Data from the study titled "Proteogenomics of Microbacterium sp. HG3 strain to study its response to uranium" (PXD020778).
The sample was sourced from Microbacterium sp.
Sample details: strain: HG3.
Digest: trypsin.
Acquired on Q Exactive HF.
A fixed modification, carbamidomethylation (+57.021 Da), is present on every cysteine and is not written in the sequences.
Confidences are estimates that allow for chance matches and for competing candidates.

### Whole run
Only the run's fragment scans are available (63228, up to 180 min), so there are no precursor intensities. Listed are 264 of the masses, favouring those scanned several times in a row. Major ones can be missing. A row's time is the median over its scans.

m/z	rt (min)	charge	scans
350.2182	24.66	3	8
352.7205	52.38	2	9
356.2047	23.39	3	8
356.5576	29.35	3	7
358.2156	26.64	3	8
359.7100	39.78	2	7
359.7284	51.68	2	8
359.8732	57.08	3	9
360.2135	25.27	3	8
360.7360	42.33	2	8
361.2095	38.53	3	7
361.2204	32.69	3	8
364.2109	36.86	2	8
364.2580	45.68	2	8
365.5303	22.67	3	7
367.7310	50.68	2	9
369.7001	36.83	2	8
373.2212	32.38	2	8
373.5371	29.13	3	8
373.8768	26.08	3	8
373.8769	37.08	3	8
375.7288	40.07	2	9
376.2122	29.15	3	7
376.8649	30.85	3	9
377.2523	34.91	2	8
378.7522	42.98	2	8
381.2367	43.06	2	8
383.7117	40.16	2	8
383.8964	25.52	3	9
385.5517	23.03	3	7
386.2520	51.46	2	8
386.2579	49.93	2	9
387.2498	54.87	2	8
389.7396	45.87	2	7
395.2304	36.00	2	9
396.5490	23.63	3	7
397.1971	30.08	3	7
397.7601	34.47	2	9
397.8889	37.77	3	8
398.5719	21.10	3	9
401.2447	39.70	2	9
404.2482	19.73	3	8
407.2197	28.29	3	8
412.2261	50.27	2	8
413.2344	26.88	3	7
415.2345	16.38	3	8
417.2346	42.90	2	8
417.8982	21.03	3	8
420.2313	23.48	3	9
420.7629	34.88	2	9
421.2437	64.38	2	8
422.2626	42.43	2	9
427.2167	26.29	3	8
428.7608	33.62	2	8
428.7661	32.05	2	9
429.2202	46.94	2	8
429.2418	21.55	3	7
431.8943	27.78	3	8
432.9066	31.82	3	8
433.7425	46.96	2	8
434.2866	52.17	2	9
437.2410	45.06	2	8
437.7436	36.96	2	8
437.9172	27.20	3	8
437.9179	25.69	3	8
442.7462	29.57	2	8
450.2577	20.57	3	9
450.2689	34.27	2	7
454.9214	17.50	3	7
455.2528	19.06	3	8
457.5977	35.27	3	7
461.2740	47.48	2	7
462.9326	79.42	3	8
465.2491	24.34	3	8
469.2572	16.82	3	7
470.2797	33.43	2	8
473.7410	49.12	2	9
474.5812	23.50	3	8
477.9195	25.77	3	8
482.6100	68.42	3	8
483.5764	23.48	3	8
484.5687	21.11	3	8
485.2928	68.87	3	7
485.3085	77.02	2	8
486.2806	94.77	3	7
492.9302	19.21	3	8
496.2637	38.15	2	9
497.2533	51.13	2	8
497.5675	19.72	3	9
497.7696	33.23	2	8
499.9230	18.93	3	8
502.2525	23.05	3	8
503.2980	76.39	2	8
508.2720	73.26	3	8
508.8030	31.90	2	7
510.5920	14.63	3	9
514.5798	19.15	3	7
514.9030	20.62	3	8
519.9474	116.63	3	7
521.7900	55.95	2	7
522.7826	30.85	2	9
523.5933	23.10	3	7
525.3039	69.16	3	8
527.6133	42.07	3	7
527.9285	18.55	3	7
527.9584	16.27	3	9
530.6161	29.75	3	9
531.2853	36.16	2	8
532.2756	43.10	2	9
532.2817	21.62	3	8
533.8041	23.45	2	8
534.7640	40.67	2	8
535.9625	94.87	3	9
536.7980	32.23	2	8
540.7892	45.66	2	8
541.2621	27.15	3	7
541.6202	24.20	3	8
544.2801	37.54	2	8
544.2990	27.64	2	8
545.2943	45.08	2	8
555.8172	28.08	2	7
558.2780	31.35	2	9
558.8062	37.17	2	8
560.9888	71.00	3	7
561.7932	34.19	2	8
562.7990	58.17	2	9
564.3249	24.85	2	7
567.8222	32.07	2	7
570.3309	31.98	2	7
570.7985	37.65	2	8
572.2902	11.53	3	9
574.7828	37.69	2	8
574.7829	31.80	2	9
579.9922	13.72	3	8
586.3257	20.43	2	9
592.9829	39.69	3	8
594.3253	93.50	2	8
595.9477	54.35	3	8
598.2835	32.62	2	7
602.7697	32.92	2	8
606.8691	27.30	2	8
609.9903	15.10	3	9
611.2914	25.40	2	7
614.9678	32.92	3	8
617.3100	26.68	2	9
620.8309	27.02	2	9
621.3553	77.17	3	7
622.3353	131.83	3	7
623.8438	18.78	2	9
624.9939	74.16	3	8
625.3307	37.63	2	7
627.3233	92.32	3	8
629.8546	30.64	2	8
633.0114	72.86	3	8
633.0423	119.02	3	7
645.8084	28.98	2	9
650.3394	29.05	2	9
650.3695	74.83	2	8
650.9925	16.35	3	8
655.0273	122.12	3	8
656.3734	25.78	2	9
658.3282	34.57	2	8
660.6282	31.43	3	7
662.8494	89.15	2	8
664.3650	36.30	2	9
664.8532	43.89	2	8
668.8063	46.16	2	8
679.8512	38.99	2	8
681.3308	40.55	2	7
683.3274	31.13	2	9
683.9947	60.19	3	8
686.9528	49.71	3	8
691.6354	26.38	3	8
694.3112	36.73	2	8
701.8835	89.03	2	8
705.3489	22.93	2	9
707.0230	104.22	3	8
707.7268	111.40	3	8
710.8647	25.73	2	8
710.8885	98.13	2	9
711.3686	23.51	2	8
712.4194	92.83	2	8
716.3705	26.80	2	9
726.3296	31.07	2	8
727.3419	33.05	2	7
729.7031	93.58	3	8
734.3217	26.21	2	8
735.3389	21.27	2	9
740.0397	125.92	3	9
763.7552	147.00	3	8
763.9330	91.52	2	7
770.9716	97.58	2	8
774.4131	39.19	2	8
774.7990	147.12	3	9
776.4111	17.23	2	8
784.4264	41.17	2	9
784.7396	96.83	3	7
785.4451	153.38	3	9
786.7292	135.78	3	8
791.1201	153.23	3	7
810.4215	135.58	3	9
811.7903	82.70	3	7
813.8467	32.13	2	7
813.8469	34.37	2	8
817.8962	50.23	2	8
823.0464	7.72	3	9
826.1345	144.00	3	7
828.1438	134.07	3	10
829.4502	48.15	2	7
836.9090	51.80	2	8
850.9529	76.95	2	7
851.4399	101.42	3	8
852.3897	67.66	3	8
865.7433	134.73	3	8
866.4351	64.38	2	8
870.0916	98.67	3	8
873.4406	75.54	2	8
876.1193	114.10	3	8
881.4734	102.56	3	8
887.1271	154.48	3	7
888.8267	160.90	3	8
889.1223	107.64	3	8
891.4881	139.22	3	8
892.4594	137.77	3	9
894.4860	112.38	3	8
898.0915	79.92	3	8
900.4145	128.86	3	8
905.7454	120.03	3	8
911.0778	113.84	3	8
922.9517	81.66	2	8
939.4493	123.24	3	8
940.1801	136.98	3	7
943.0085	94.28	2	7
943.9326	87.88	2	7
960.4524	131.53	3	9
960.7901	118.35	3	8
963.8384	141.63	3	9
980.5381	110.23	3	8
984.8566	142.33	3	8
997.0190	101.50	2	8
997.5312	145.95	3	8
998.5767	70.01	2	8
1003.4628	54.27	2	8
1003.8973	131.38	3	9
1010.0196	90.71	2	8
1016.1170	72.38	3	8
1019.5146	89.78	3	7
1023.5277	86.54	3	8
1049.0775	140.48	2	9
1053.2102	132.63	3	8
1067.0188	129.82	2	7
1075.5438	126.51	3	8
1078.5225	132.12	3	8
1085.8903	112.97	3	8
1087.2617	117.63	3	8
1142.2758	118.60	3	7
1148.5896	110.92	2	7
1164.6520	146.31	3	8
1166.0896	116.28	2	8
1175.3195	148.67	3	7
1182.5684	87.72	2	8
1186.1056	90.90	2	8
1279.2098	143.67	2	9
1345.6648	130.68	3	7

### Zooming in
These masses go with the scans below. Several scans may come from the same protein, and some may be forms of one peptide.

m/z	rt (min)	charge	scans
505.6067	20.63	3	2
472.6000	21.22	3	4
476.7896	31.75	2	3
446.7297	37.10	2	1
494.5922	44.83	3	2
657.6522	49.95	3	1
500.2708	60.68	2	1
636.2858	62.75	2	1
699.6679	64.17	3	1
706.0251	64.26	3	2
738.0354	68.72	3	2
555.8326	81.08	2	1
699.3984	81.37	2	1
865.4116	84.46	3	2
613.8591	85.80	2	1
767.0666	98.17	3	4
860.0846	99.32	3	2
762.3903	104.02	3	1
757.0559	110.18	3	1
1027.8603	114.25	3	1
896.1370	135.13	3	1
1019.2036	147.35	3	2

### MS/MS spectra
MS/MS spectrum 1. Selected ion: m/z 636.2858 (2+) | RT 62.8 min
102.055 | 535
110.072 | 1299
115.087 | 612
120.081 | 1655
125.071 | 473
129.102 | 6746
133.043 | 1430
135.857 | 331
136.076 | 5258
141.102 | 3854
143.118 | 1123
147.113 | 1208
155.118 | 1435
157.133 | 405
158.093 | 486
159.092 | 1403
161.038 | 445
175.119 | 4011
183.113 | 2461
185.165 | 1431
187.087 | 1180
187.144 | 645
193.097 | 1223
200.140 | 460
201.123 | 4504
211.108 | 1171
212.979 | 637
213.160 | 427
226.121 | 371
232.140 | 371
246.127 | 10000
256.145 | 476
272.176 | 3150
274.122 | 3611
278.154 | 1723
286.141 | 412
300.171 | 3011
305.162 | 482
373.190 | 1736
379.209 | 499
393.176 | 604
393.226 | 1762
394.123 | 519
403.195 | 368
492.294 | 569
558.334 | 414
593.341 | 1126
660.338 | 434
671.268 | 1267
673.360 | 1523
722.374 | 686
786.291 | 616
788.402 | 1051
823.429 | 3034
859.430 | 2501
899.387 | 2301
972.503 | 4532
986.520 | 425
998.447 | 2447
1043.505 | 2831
Matched peaks:
147.113,y1
278.154,y2
393.176,y3
671.268,y5
786.291,y6
899.387,y7
998.447,y8
274.122,b2
373.190,b3
129.102,y1-H2O
133.043,a1
246.127,a2
394.123,int DYD
136.076,imm. Y
Possible identities:
  CLVLDYDDMK: 99%
From: Endonuclease NucS (nucS, A0AAJ5VBD1, Microbacterium maritypicum)
Apparently also in the isolation window: EVGYTETIFGR, charge 2, m/z 636.32; its peaks: y1 175.119, y2 232.140, b3 286.141, y3 379.209, y4 492.294, y5 593.341, y7 823.429

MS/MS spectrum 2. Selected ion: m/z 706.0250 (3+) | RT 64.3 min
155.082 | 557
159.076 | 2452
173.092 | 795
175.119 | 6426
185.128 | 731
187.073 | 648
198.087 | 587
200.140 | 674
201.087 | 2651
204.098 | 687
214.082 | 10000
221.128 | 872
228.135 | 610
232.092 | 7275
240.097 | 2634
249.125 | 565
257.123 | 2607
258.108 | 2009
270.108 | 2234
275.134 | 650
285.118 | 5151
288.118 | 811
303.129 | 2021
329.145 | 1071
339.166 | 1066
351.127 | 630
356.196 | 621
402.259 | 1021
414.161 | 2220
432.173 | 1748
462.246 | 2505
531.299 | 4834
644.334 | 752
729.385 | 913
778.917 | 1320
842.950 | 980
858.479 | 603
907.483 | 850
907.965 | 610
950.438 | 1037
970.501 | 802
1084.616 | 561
Matched peaks:
175.119,y1
402.259,y3
531.299,y4
858.479,y7
729.385,y12(2+)
778.917,y13(2+)
842.950,y14(2+)
907.483,y15(2+)
232.092,b3
303.129,b4
432.173,b5
970.501,y8-NH3
214.082,b3-H2O
285.118,b4-H2O
414.161,b5-H2O
204.098,a3
275.134,a4
159.076,int SA
173.092,int AE-CO
200.140,int QV-CO
201.087,int AE
228.135,int QV
240.097,int EQ-H2O
257.123,int QQ
258.108,int EQ
270.108,int SAE-H2O
288.118,int SAE
329.145,int AEQ
Possible identities:
  SGSAEQVQQTIEVLDEARR: 99%

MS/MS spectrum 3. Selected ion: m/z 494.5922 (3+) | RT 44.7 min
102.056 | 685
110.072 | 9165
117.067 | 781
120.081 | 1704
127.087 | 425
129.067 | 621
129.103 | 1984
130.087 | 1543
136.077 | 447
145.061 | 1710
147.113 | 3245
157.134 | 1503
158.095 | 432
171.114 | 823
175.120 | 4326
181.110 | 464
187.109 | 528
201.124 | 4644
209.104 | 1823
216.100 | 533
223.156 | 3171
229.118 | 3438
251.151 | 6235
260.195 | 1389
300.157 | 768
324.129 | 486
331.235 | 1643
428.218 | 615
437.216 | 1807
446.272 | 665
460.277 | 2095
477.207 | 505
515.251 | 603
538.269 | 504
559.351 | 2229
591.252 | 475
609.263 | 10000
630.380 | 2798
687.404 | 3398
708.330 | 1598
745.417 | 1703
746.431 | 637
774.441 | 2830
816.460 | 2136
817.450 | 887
Matched peaks:
147.113,y1
260.195,y2
331.235,y3
460.277,y4
559.351,y5
630.380,y6
687.404,y7
774.441,y8
251.151,b2
437.216,b4
609.263,b6
708.330,b7
129.103,y1-H2O
130.087,y1-NH3
591.252,b6-H2O
223.156,a2
117.067,int SG-CO
129.067,int GA
145.061,int SG
171.114,int AV
187.109,int VS
201.124,int VE-CO
216.100,int SGA
229.118,int VE
300.157,int LAD
102.056,imm. E
110.072,imm. H
Possible identities:
  HLADGDVSGAVEALK: 99%

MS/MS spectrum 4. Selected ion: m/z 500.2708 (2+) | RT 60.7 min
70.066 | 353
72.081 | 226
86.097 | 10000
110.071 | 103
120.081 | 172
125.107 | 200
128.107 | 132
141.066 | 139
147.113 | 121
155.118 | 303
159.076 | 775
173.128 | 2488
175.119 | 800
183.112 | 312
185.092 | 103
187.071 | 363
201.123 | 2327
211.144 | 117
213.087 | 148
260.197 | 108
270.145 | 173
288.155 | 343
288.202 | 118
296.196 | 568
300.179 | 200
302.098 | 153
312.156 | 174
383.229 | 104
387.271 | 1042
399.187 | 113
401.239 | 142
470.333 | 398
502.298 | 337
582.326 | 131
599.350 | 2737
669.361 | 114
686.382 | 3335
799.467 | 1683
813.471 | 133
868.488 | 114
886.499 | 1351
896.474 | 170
Matched peaks:
147.113,y1
260.197,y2
470.333,y4
813.471,y7
187.071,b2
302.098,b3
159.076,a2
70.066,imm. P
86.097,imm. L/I
Possible identities:
  DADIDPLLK: 98%

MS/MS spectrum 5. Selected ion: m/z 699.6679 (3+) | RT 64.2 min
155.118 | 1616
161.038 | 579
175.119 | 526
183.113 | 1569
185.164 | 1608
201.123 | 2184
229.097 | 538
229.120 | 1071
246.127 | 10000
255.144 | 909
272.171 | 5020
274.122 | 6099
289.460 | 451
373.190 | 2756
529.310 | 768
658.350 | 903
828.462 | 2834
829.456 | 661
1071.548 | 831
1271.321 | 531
Matched peaks:
175.119,y1
272.171,y2
529.310,y5
658.350,y6
828.462,y8
274.122,b2
373.190,b3
255.144,y2-NH3
246.127,a2
201.123,int LD-CO
229.120,int LD
Possible identities:
  CLVLDYDDM(+15.99)KGIESGIPR: 90%
From: Endonuclease NucS (nucS, A0AAJ5VBD1, Microbacterium maritypicum)

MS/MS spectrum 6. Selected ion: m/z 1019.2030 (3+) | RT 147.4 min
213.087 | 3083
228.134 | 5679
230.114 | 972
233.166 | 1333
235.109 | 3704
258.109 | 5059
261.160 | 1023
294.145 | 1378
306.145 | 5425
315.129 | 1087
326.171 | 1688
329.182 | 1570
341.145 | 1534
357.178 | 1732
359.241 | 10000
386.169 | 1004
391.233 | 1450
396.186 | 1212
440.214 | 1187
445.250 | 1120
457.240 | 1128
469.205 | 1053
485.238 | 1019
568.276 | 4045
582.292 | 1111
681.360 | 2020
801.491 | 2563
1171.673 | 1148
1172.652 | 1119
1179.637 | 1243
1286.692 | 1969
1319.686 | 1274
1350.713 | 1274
Matched peaks:
359.241,y3
801.491,y7
1171.673,y10
1286.692,y11
228.134,b3
357.178,b4
485.238,b6
457.240,y4-NH3
396.186,b5-H2O
568.276,b7-H2O
681.360,b8-H2O
329.182,a4
230.114,int GAT
258.109,int GAE
315.129,int GAEG
Possible identities:
  VGAEGATIATAVLNALSDDDVRDLITDLAR: 60%
  anything else: 40%
From: DUF445 domain-containing protein (PWF71_12275, A0AAJ5SLR3, Microbacterium maritypicum), if the peptide is right

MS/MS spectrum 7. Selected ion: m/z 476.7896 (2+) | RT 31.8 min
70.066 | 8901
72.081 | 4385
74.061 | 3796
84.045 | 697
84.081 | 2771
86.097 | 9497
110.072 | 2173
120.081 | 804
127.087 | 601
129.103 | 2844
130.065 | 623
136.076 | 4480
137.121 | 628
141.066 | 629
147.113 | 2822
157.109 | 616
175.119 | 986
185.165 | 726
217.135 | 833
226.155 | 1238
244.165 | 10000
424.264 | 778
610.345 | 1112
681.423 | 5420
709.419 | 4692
Matched peaks:
147.113,y1
244.165,y2
424.264,b4
610.345,b5
709.419,b6
129.103,y1-H2O
226.155,y2-H2O
681.423,a6
70.066,imm. P
72.081,imm. V
84.081,imm. K-NH3
86.097,imm. L/I
Possible identities:
  RLPGWVPK: 99%
From: DUF445 domain-containing protein (PWF71_12275, A0AAJ5SLR3, Microbacterium maritypicum)

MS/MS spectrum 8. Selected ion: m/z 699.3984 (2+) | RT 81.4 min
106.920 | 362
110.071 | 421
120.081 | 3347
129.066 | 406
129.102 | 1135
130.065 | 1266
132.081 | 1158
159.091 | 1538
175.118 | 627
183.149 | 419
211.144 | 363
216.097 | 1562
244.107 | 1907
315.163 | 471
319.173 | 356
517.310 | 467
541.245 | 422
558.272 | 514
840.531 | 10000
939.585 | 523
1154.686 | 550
Matched peaks:
175.118,y1
319.173,y3
517.310,y5
840.531,y8
939.585,y9
1154.686,y11
244.107,b2
558.272,b5
541.245,b5-NH3
183.149,int PI-CO
211.144,int PI
216.097,int TN
315.163,int TNV
159.091,imm. W
Possible identities:
  GWTNVPIIVVSGR: 99%
From: DNA-binding response regulator (F6W70_11280, A0A4Y4BC18, Microbacterium maritypicum)

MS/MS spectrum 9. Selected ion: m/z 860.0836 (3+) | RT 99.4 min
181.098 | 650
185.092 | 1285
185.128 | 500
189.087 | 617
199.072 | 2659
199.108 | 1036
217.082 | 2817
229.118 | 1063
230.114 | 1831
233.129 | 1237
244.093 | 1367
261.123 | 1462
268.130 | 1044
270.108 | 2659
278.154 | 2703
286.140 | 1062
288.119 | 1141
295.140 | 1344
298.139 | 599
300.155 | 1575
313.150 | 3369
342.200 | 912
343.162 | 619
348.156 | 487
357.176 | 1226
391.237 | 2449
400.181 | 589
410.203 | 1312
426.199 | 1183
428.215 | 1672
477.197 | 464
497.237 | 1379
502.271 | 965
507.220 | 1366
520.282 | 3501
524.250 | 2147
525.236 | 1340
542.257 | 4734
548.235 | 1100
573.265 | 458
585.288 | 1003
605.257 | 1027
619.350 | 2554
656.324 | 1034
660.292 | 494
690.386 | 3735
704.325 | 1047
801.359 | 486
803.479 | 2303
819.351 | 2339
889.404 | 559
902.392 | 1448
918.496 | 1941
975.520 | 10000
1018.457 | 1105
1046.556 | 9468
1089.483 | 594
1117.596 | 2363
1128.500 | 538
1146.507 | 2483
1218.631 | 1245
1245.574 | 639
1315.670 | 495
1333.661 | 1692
Matched peaks:
278.154,y2
391.237,y3
520.282,y4
619.350,y5
690.386,y6
918.496,y8
975.520,y9
1046.556,y10
1117.596,y11
1218.631,y12
1333.661,y13
230.114,b3
428.215,b5
542.257,b6
889.404,b9
1018.457,b10
1089.483,b11
1146.507,b12
1245.574,b13
261.123,y2-NH3
502.271,y4-H2O
1315.670,y13-H2O
410.203,b5-H2O
524.250,b6-H2O
525.236,b6-NH3
1128.500,b12-H2O
181.098,int PT-H2O
185.092,int SP
185.128,int LA
189.087,int SE-CO
199.072,int SE-H2O
199.108,int PT
217.082,int SE
229.118,int DL
244.093,int AGD
268.130,int SPT-H2O
270.108,int SEA-H2O
286.140,int SPT
288.119,int SEA
295.140,int PTN-H2O
300.155,int DLA
313.150,int PTN
342.200,int VEL
343.162,int AGVD
348.156,int PYS
357.176,int ASPT
400.181,int SPTN
477.197,int PYSE
548.235,int PYSEA
573.265,int PTNPY
605.257,int PYSEAG
Possible identities:
  AASPTNPYSEAGVDTAAGDLAVELMK: 99%
From: Phosphoribosylformylglycinamidine cyclo-ligase (purM, A0ACD4B6V3, Microbacterium maritypicum)

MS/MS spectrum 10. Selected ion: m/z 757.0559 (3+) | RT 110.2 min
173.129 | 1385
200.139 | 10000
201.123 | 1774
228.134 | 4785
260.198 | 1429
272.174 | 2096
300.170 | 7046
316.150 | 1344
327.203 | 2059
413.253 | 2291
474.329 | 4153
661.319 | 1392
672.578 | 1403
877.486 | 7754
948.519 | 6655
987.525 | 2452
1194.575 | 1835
Matched peaks:
260.198,y2
474.329,y4
877.486,y8
948.519,y9
1194.575,y11
228.134,b2
327.203,b3
661.319,b6
200.139,a2
173.129,int SL-CO
201.123,int SL
316.150,int SLD
Possible identities:
  NLVGNYITSLDMAGCSVTLLK: 90%
From: phosphoenolpyruvate--glycerone phosphotransferase (dhaK, A0AAJ6AQX5, Microbacterium maritypicum)

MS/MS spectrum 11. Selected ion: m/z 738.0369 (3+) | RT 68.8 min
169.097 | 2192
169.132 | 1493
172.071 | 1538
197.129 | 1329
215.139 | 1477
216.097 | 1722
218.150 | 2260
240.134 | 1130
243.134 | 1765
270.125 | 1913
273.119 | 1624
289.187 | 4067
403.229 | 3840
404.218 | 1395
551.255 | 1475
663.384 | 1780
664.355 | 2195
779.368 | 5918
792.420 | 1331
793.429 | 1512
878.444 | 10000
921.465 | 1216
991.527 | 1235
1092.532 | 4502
Matched peaks: -
Possible identities: not identified

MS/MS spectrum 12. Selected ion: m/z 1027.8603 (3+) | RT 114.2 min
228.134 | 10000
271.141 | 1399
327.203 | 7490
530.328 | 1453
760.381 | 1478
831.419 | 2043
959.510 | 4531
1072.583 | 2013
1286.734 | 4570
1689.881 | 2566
Against scan 10, the neutral mass is about 812.41 Da heavier. Recurring here: that scan's b2 and b3. Moved by the same mass: scan 10's y4 to 1286.734 (y11 here), y8 to 1689.881 (y15 here).
Matched peaks:
530.328,y4
760.381,y6
831.419,y7
959.510,y8
1072.583,y9
1286.734,y11
1689.881,y15
228.134,b2
327.203,b3
271.141,int VGN
Possible identities:
  NLVGNYITSLDMAGCSVTLLKADDELLR: 90%
From: phosphoenolpyruvate--glycerone phosphotransferase (dhaK, A0AAJ6AQX5, Microbacterium maritypicum)

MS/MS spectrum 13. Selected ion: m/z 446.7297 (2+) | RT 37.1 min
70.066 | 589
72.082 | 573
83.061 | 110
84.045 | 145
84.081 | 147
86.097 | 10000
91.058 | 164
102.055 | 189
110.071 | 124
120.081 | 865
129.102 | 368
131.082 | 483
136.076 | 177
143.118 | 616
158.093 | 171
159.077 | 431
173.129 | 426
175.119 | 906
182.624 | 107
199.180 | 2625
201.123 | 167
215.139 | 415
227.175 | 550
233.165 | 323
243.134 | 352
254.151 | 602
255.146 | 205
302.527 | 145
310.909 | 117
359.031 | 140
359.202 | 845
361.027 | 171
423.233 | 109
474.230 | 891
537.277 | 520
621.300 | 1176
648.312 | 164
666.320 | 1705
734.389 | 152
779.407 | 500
Matched peaks:
175.119,y1
359.202,y3
474.230,y4
734.389,y6
159.077,b2
621.300,b6
158.093,y1-NH3
255.146,y2-NH3
254.151,b3-H2O
131.082,a2
173.129,int SL-CO
201.123,int SL
70.066,imm. P
86.097,imm. L/I
120.081,imm. F
Possible identities:
  ASLFDSPR: 99%
From: DUF445 domain-containing protein (PWF71_12275, A0AAJ5SLR3, Microbacterium maritypicum)
Apparently also in the isolation window: LLENTFR, charge 2, m/z 446.75; its peaks: b2 227.175, y3 423.233, y4 537.277, y5 666.320, y6 779.407

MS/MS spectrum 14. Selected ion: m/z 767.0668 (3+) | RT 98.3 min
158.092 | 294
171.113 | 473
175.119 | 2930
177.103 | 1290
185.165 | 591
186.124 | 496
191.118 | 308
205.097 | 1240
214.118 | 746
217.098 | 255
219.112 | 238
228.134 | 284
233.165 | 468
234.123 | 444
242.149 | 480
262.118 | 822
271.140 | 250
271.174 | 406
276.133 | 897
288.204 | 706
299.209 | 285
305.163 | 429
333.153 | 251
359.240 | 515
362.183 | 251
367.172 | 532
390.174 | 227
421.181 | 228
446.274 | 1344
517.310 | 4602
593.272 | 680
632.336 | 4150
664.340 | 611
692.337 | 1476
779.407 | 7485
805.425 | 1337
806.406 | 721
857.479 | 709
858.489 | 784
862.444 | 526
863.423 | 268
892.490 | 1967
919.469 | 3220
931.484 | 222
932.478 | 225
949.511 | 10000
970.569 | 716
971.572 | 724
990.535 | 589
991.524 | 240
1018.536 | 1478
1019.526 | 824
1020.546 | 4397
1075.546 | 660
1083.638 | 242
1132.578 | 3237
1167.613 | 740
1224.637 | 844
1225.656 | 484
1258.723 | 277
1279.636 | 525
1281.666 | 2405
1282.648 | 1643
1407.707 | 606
Matched peaks:
175.119,y1
288.204,y2
359.240,y3
446.274,y4
517.310,y5
632.336,y6
779.407,y7
892.490,y8
949.511,y9
1020.546,y10
1167.613,y11
1224.637,y12
1281.666,y13
367.172,b4
593.272,b6
692.337,b7
805.425,b8
862.444,b9
919.469,b10
1018.536,b11
1075.546,b12
1132.578,b13
1279.636,b14
1407.707,b16
158.092,y1-NH3
271.174,y2-NH3
932.478,y9-NH3
664.340,a7
990.535,a11
171.113,int LG
177.103,int GF-CO
191.118,int FA-CO
205.097,int GF
214.118,int GGV
219.112,int FA
228.134,int LGG
242.149,int AGL
262.118,int GGF
271.140,int GGVG
276.133,int GFA
421.181,int HGPE
Possible identities:
  ATHGPEVLGGVGGFAGLFDASALR: 99%
From: Phosphoribosylformylglycinamidine cyclo-ligase (purM, A0ACD4B6V3, Microbacterium maritypicum)

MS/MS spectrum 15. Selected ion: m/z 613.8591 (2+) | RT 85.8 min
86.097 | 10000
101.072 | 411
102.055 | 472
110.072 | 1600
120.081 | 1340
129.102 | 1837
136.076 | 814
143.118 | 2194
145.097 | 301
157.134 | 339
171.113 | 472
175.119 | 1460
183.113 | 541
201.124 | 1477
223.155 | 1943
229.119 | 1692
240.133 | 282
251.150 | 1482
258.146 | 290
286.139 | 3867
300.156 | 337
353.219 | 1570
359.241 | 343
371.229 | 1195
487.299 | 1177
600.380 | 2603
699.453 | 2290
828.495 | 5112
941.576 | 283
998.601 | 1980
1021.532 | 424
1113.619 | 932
Matched peaks:
175.119,y1
359.241,y3
487.299,y4
600.380,y5
699.453,y6
828.495,y7
941.576,y8
998.601,y9
1113.619,y10
229.119,b2
286.139,b3
201.124,a2
258.146,a3
143.118,int GI-CO
171.113,int GI
300.156,int GIE
86.097,imm. L/I
101.072,imm. Q
102.055,imm. E
Possible identities:
  LDGIEVIQALR: 99%
From: DNA-binding response regulator (F6W70_11280, A0A4Y4BC18, Microbacterium maritypicum)

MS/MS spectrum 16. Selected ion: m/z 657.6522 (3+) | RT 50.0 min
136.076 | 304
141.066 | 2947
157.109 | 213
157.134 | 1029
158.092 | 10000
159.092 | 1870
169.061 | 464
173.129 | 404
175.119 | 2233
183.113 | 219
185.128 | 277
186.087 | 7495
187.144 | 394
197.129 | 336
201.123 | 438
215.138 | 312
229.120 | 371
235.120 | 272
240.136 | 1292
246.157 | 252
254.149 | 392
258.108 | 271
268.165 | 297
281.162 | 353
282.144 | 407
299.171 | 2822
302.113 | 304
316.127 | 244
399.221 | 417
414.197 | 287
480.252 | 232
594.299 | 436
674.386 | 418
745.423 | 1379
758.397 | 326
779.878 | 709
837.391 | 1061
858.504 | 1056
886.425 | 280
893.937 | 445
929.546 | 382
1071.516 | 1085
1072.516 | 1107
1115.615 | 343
Matched peaks:
175.119,y1
246.157,y2
480.252,y4
594.299,y5
1071.516,y9
186.087,b2
299.171,b3
414.197,b4
157.109,y1-H2O
169.061,b2-NH3
281.162,b3-H2O
282.144,b3-NH3
158.092,a2
157.134,int AI-CO
185.128,int AI
229.120,int ID
302.113,int DW
159.092,imm. W
1072.516,y9 isotope
Possible identities:
  NAIDWGSRPWGHNSFAR: 99%
Apparently also in the isolation window: VTGEALAVVETAR, charge 2, m/z 658.36; its peaks: b2 201.123, y6 674.386, y7 745.423, y8 858.504, y9 929.546

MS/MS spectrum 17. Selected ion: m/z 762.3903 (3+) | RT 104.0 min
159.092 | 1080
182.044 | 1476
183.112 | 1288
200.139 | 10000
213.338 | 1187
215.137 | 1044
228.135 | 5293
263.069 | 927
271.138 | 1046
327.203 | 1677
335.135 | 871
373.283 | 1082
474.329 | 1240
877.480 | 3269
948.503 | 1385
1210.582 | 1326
Relative to scan 10, the neutral mass is about 16.00 Da heavier. Recurring here: scan 10's b2, b3, y4 and y8. Shifted by that mass: that scan's y11 to 1210.582.
Matched peaks:
373.283,y3
474.329,y4
877.480,y8
1210.582,y11
228.135,b2
327.203,b3
200.139,a2
263.069,int DM(+15.99)
271.138,int VGN
335.135,int GNY
Possible identities:
  NLVGNYITSLDM(+15.99)AGCSVTLLK: 90%
From: phosphoenolpyruvate--glycerone phosphotransferase (dhaK, A0AAJ6AQX5, Microbacterium maritypicum)

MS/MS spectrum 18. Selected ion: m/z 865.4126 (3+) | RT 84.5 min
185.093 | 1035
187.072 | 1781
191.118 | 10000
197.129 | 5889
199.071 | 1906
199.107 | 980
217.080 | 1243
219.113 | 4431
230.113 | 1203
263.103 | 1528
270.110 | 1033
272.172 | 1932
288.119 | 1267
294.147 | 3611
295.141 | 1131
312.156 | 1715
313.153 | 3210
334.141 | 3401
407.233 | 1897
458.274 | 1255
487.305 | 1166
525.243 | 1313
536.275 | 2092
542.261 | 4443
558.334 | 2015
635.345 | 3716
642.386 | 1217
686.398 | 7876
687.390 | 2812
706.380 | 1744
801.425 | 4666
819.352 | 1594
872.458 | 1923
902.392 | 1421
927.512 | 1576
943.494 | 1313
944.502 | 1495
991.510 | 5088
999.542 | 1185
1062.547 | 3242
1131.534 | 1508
Compared with scan 9, this peptide measures about 15.99 Da heavier. The peaks in common include that scan's b3 and b6. Shifted by that mass: scan 9's y2 to 294.147, y3 to 407.233, y4 to 536.275, y5 to 635.345, y6 to 706.380.
Matched peaks:
294.147,y2
407.233,y3
536.275,y4
635.345,y5
706.380,y6
991.510,y9
1062.547,y10
230.113,b3
542.261,b6
642.386,y6-CH4SO
927.512,y9-CH4SO
270.110,int SEA-H2O
288.119,int SEA
295.141,int PTN-H2O
313.153,int PTN
Possible identities:
  AASPTNPYSEAGVDTAAGDLAVELM(+15.99)K: 90%
From: Phosphoribosylformylglycinamidine cyclo-ligase (purM, A0ACD4B6V3, Microbacterium maritypicum)

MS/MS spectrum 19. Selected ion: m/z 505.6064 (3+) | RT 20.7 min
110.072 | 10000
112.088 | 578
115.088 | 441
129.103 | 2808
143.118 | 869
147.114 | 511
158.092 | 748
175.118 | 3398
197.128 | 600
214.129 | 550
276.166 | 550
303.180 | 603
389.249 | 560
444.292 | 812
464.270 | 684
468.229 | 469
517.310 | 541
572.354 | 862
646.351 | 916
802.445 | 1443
Matched peaks:
175.118,y1
276.166,y2
389.249,y3
517.310,y4
646.351,y5
802.445,y7
158.092,y1-NH3
468.229,b4-NH3
112.088,imm. R-NH3
Possible identities:
  RRGDIDGVEQLTR: 99%
From: Endonuclease NucS (nucS, A0AAJ5VBD1, Microbacterium maritypicum)

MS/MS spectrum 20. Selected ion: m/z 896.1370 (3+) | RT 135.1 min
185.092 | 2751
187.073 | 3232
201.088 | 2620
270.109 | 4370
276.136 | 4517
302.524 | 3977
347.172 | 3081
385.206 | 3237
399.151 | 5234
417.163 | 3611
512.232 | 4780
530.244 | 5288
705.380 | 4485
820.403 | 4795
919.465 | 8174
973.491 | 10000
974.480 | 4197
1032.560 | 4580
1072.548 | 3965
Matched peaks: -
Possible identities: not identified
Some peaks fit a peptide that may have been co-isolated: DATELISPESVAALQQLVDAGTLTDK, charge 3, m/z 895.80; its peaks: b2 187.073, b4 417.163, b5 530.244, y7 705.380, y8 820.403, y10 1032.560

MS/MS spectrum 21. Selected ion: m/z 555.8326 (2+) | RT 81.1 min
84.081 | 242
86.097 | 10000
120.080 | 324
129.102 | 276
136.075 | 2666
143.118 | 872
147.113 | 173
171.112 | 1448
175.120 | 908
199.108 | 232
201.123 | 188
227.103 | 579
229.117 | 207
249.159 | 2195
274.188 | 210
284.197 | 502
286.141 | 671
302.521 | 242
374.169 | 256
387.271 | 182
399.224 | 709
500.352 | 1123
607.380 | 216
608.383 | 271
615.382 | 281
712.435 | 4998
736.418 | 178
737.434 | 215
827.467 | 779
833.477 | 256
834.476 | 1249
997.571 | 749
Matched peaks:
175.120,y1
274.188,y2
387.271,y3
500.352,y4
615.382,y5
712.435,y6
827.467,y7
997.571,y9
171.112,b2
284.197,b3
399.224,b4
143.118,a2
201.123,int LD-CO
229.117,int LD
286.141,int GLD
86.097,imm. L/I
Possible identities:
  LGLDPDLLVR: 99%

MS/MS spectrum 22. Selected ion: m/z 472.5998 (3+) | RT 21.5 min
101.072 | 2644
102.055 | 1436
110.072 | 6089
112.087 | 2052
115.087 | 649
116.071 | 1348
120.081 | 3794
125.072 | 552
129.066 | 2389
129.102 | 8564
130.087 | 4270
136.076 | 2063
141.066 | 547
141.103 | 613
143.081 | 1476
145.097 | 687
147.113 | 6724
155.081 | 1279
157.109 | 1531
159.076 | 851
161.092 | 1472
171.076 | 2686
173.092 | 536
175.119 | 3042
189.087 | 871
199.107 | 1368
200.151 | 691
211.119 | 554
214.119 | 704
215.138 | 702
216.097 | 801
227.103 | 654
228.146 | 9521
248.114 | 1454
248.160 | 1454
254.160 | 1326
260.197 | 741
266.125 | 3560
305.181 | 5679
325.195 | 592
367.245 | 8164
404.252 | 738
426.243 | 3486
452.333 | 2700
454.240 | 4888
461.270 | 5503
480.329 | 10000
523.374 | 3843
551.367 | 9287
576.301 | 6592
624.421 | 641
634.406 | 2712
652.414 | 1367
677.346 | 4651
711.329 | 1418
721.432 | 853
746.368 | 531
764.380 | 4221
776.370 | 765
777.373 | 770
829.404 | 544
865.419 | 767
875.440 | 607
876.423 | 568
Matched peaks:
147.113,y1
248.160,y2
305.181,y3
404.252,y4
461.270,y5
576.301,y6
677.346,y7
764.380,y8
865.419,y9
254.160,b2
367.245,b3
480.329,b4
551.367,b5
652.414,b6
129.102,y1-H2O
130.087,y1-NH3
116.071,y2-NH3(2+)
746.368,y8-H2O
175.119,b3-H2O(2+)
634.406,b6-H2O
721.432,b7-H2O
452.333,a4
523.374,a5
624.421,a6
141.066,int GT-H2O
145.097,int AT-CO
155.081,int AT-H2O
159.076,int GT
161.092,int TS-CO
171.076,int TS-H2O
173.092,int AT
189.087,int TS
214.119,int GVG
112.087,imm. R-NH3
Possible identities:
  RPLLATSTDGVGTK: 99%
From: Phosphoribosylformylglycinamidine cyclo-ligase (purM, A0ACD4B6V3, Microbacterium maritypicum)

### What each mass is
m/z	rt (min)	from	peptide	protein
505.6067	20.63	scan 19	RRGDIDGVEQLTR	nucS
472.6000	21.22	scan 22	RPLLATSTDGVGTK	purM
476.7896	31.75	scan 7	RLPGWVPK	DUF445 domain-containing protein (A0AAJ5SLR3)
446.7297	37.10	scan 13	ASLFDSPR	DUF445 domain-containing protein (A0AAJ5SLR3)
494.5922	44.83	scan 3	HLADGDVSGAVEALK	-
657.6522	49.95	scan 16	NAIDWGSRPWGHNSFAR	-
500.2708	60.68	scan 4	DADIDPLLK	-
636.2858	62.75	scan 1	CLVLDYDDMK	nucS
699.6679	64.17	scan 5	CLVLDYDDM(+15.99)KGIESGIPR	nucS
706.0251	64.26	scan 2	SGSAEQVQQTIEVLDEARR	-
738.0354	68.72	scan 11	unknown	-
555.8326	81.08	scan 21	LGLDPDLLVR	-
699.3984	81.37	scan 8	GWTNVPIIVVSGR	DNA-binding response regulator (A0A4Y4BC18)
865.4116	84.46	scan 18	AASPTNPYSEAGVDTAAGDLAVELM(+15.99)K	purM
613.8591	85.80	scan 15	LDGIEVIQALR	DNA-binding response regulator (A0A4Y4BC18)
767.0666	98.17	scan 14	ATHGPEVLGGVGGFAGLFDASALR	purM
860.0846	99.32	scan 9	AASPTNPYSEAGVDTAAGDLAVELMK	purM
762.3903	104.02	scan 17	NLVGNYITSLDM(+15.99)AGCSVTLLK	dhaK
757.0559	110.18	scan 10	NLVGNYITSLDMAGCSVTLLK	dhaK
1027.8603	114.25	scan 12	NLVGNYITSLDMAGCSVTLLKADDELLR	dhaK
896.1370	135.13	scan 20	unknown	-
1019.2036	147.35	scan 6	VGAEGATIATAVLNALSDDDVRDLITDLAR (uncertain)	DUF445 domain-containing protein (A0AAJ5SLR3), if the peptide is right

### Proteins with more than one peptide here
- Scans 1, 5 and 19: 3 peptides of Endonuclease NucS (nucS, A0AAJ5VBD1, Microbacterium maritypicum). These scans cover residues 162-174 and 212-229 of its 231 residues.
- Scans 7 and 13: 2 peptides of DUF445 domain-containing protein (PWF71_12275, A0AAJ5SLR3, Microbacterium maritypicum). These scans cover residues 224-231 and 290-297 of its 425 residues. Scan 6 may belong here too.
- Scans 8 and 15: 2 peptides of DNA-binding response regulator (F6W70_11280, A0A4Y4BC18, Microbacterium maritypicum). These scans cover residues 57-80 of its 223 residues.
- Scans 9, 14, 18 and 22: 3 peptides of Phosphoribosylformylglycinamidine cyclo-ligase (purM, A0ACD4B6V3, Microbacterium maritypicum). These scans cover residues 2-27, 32-55 and 59-72 of its 376 residues.
- Scans 10, 12 and 17: 2 peptides of phosphoenolpyruvate--glycerone phosphotransferase (dhaK, A0AAJ6AQX5, Microbacterium maritypicum). These scans cover residues 288-315 of its 330 residues.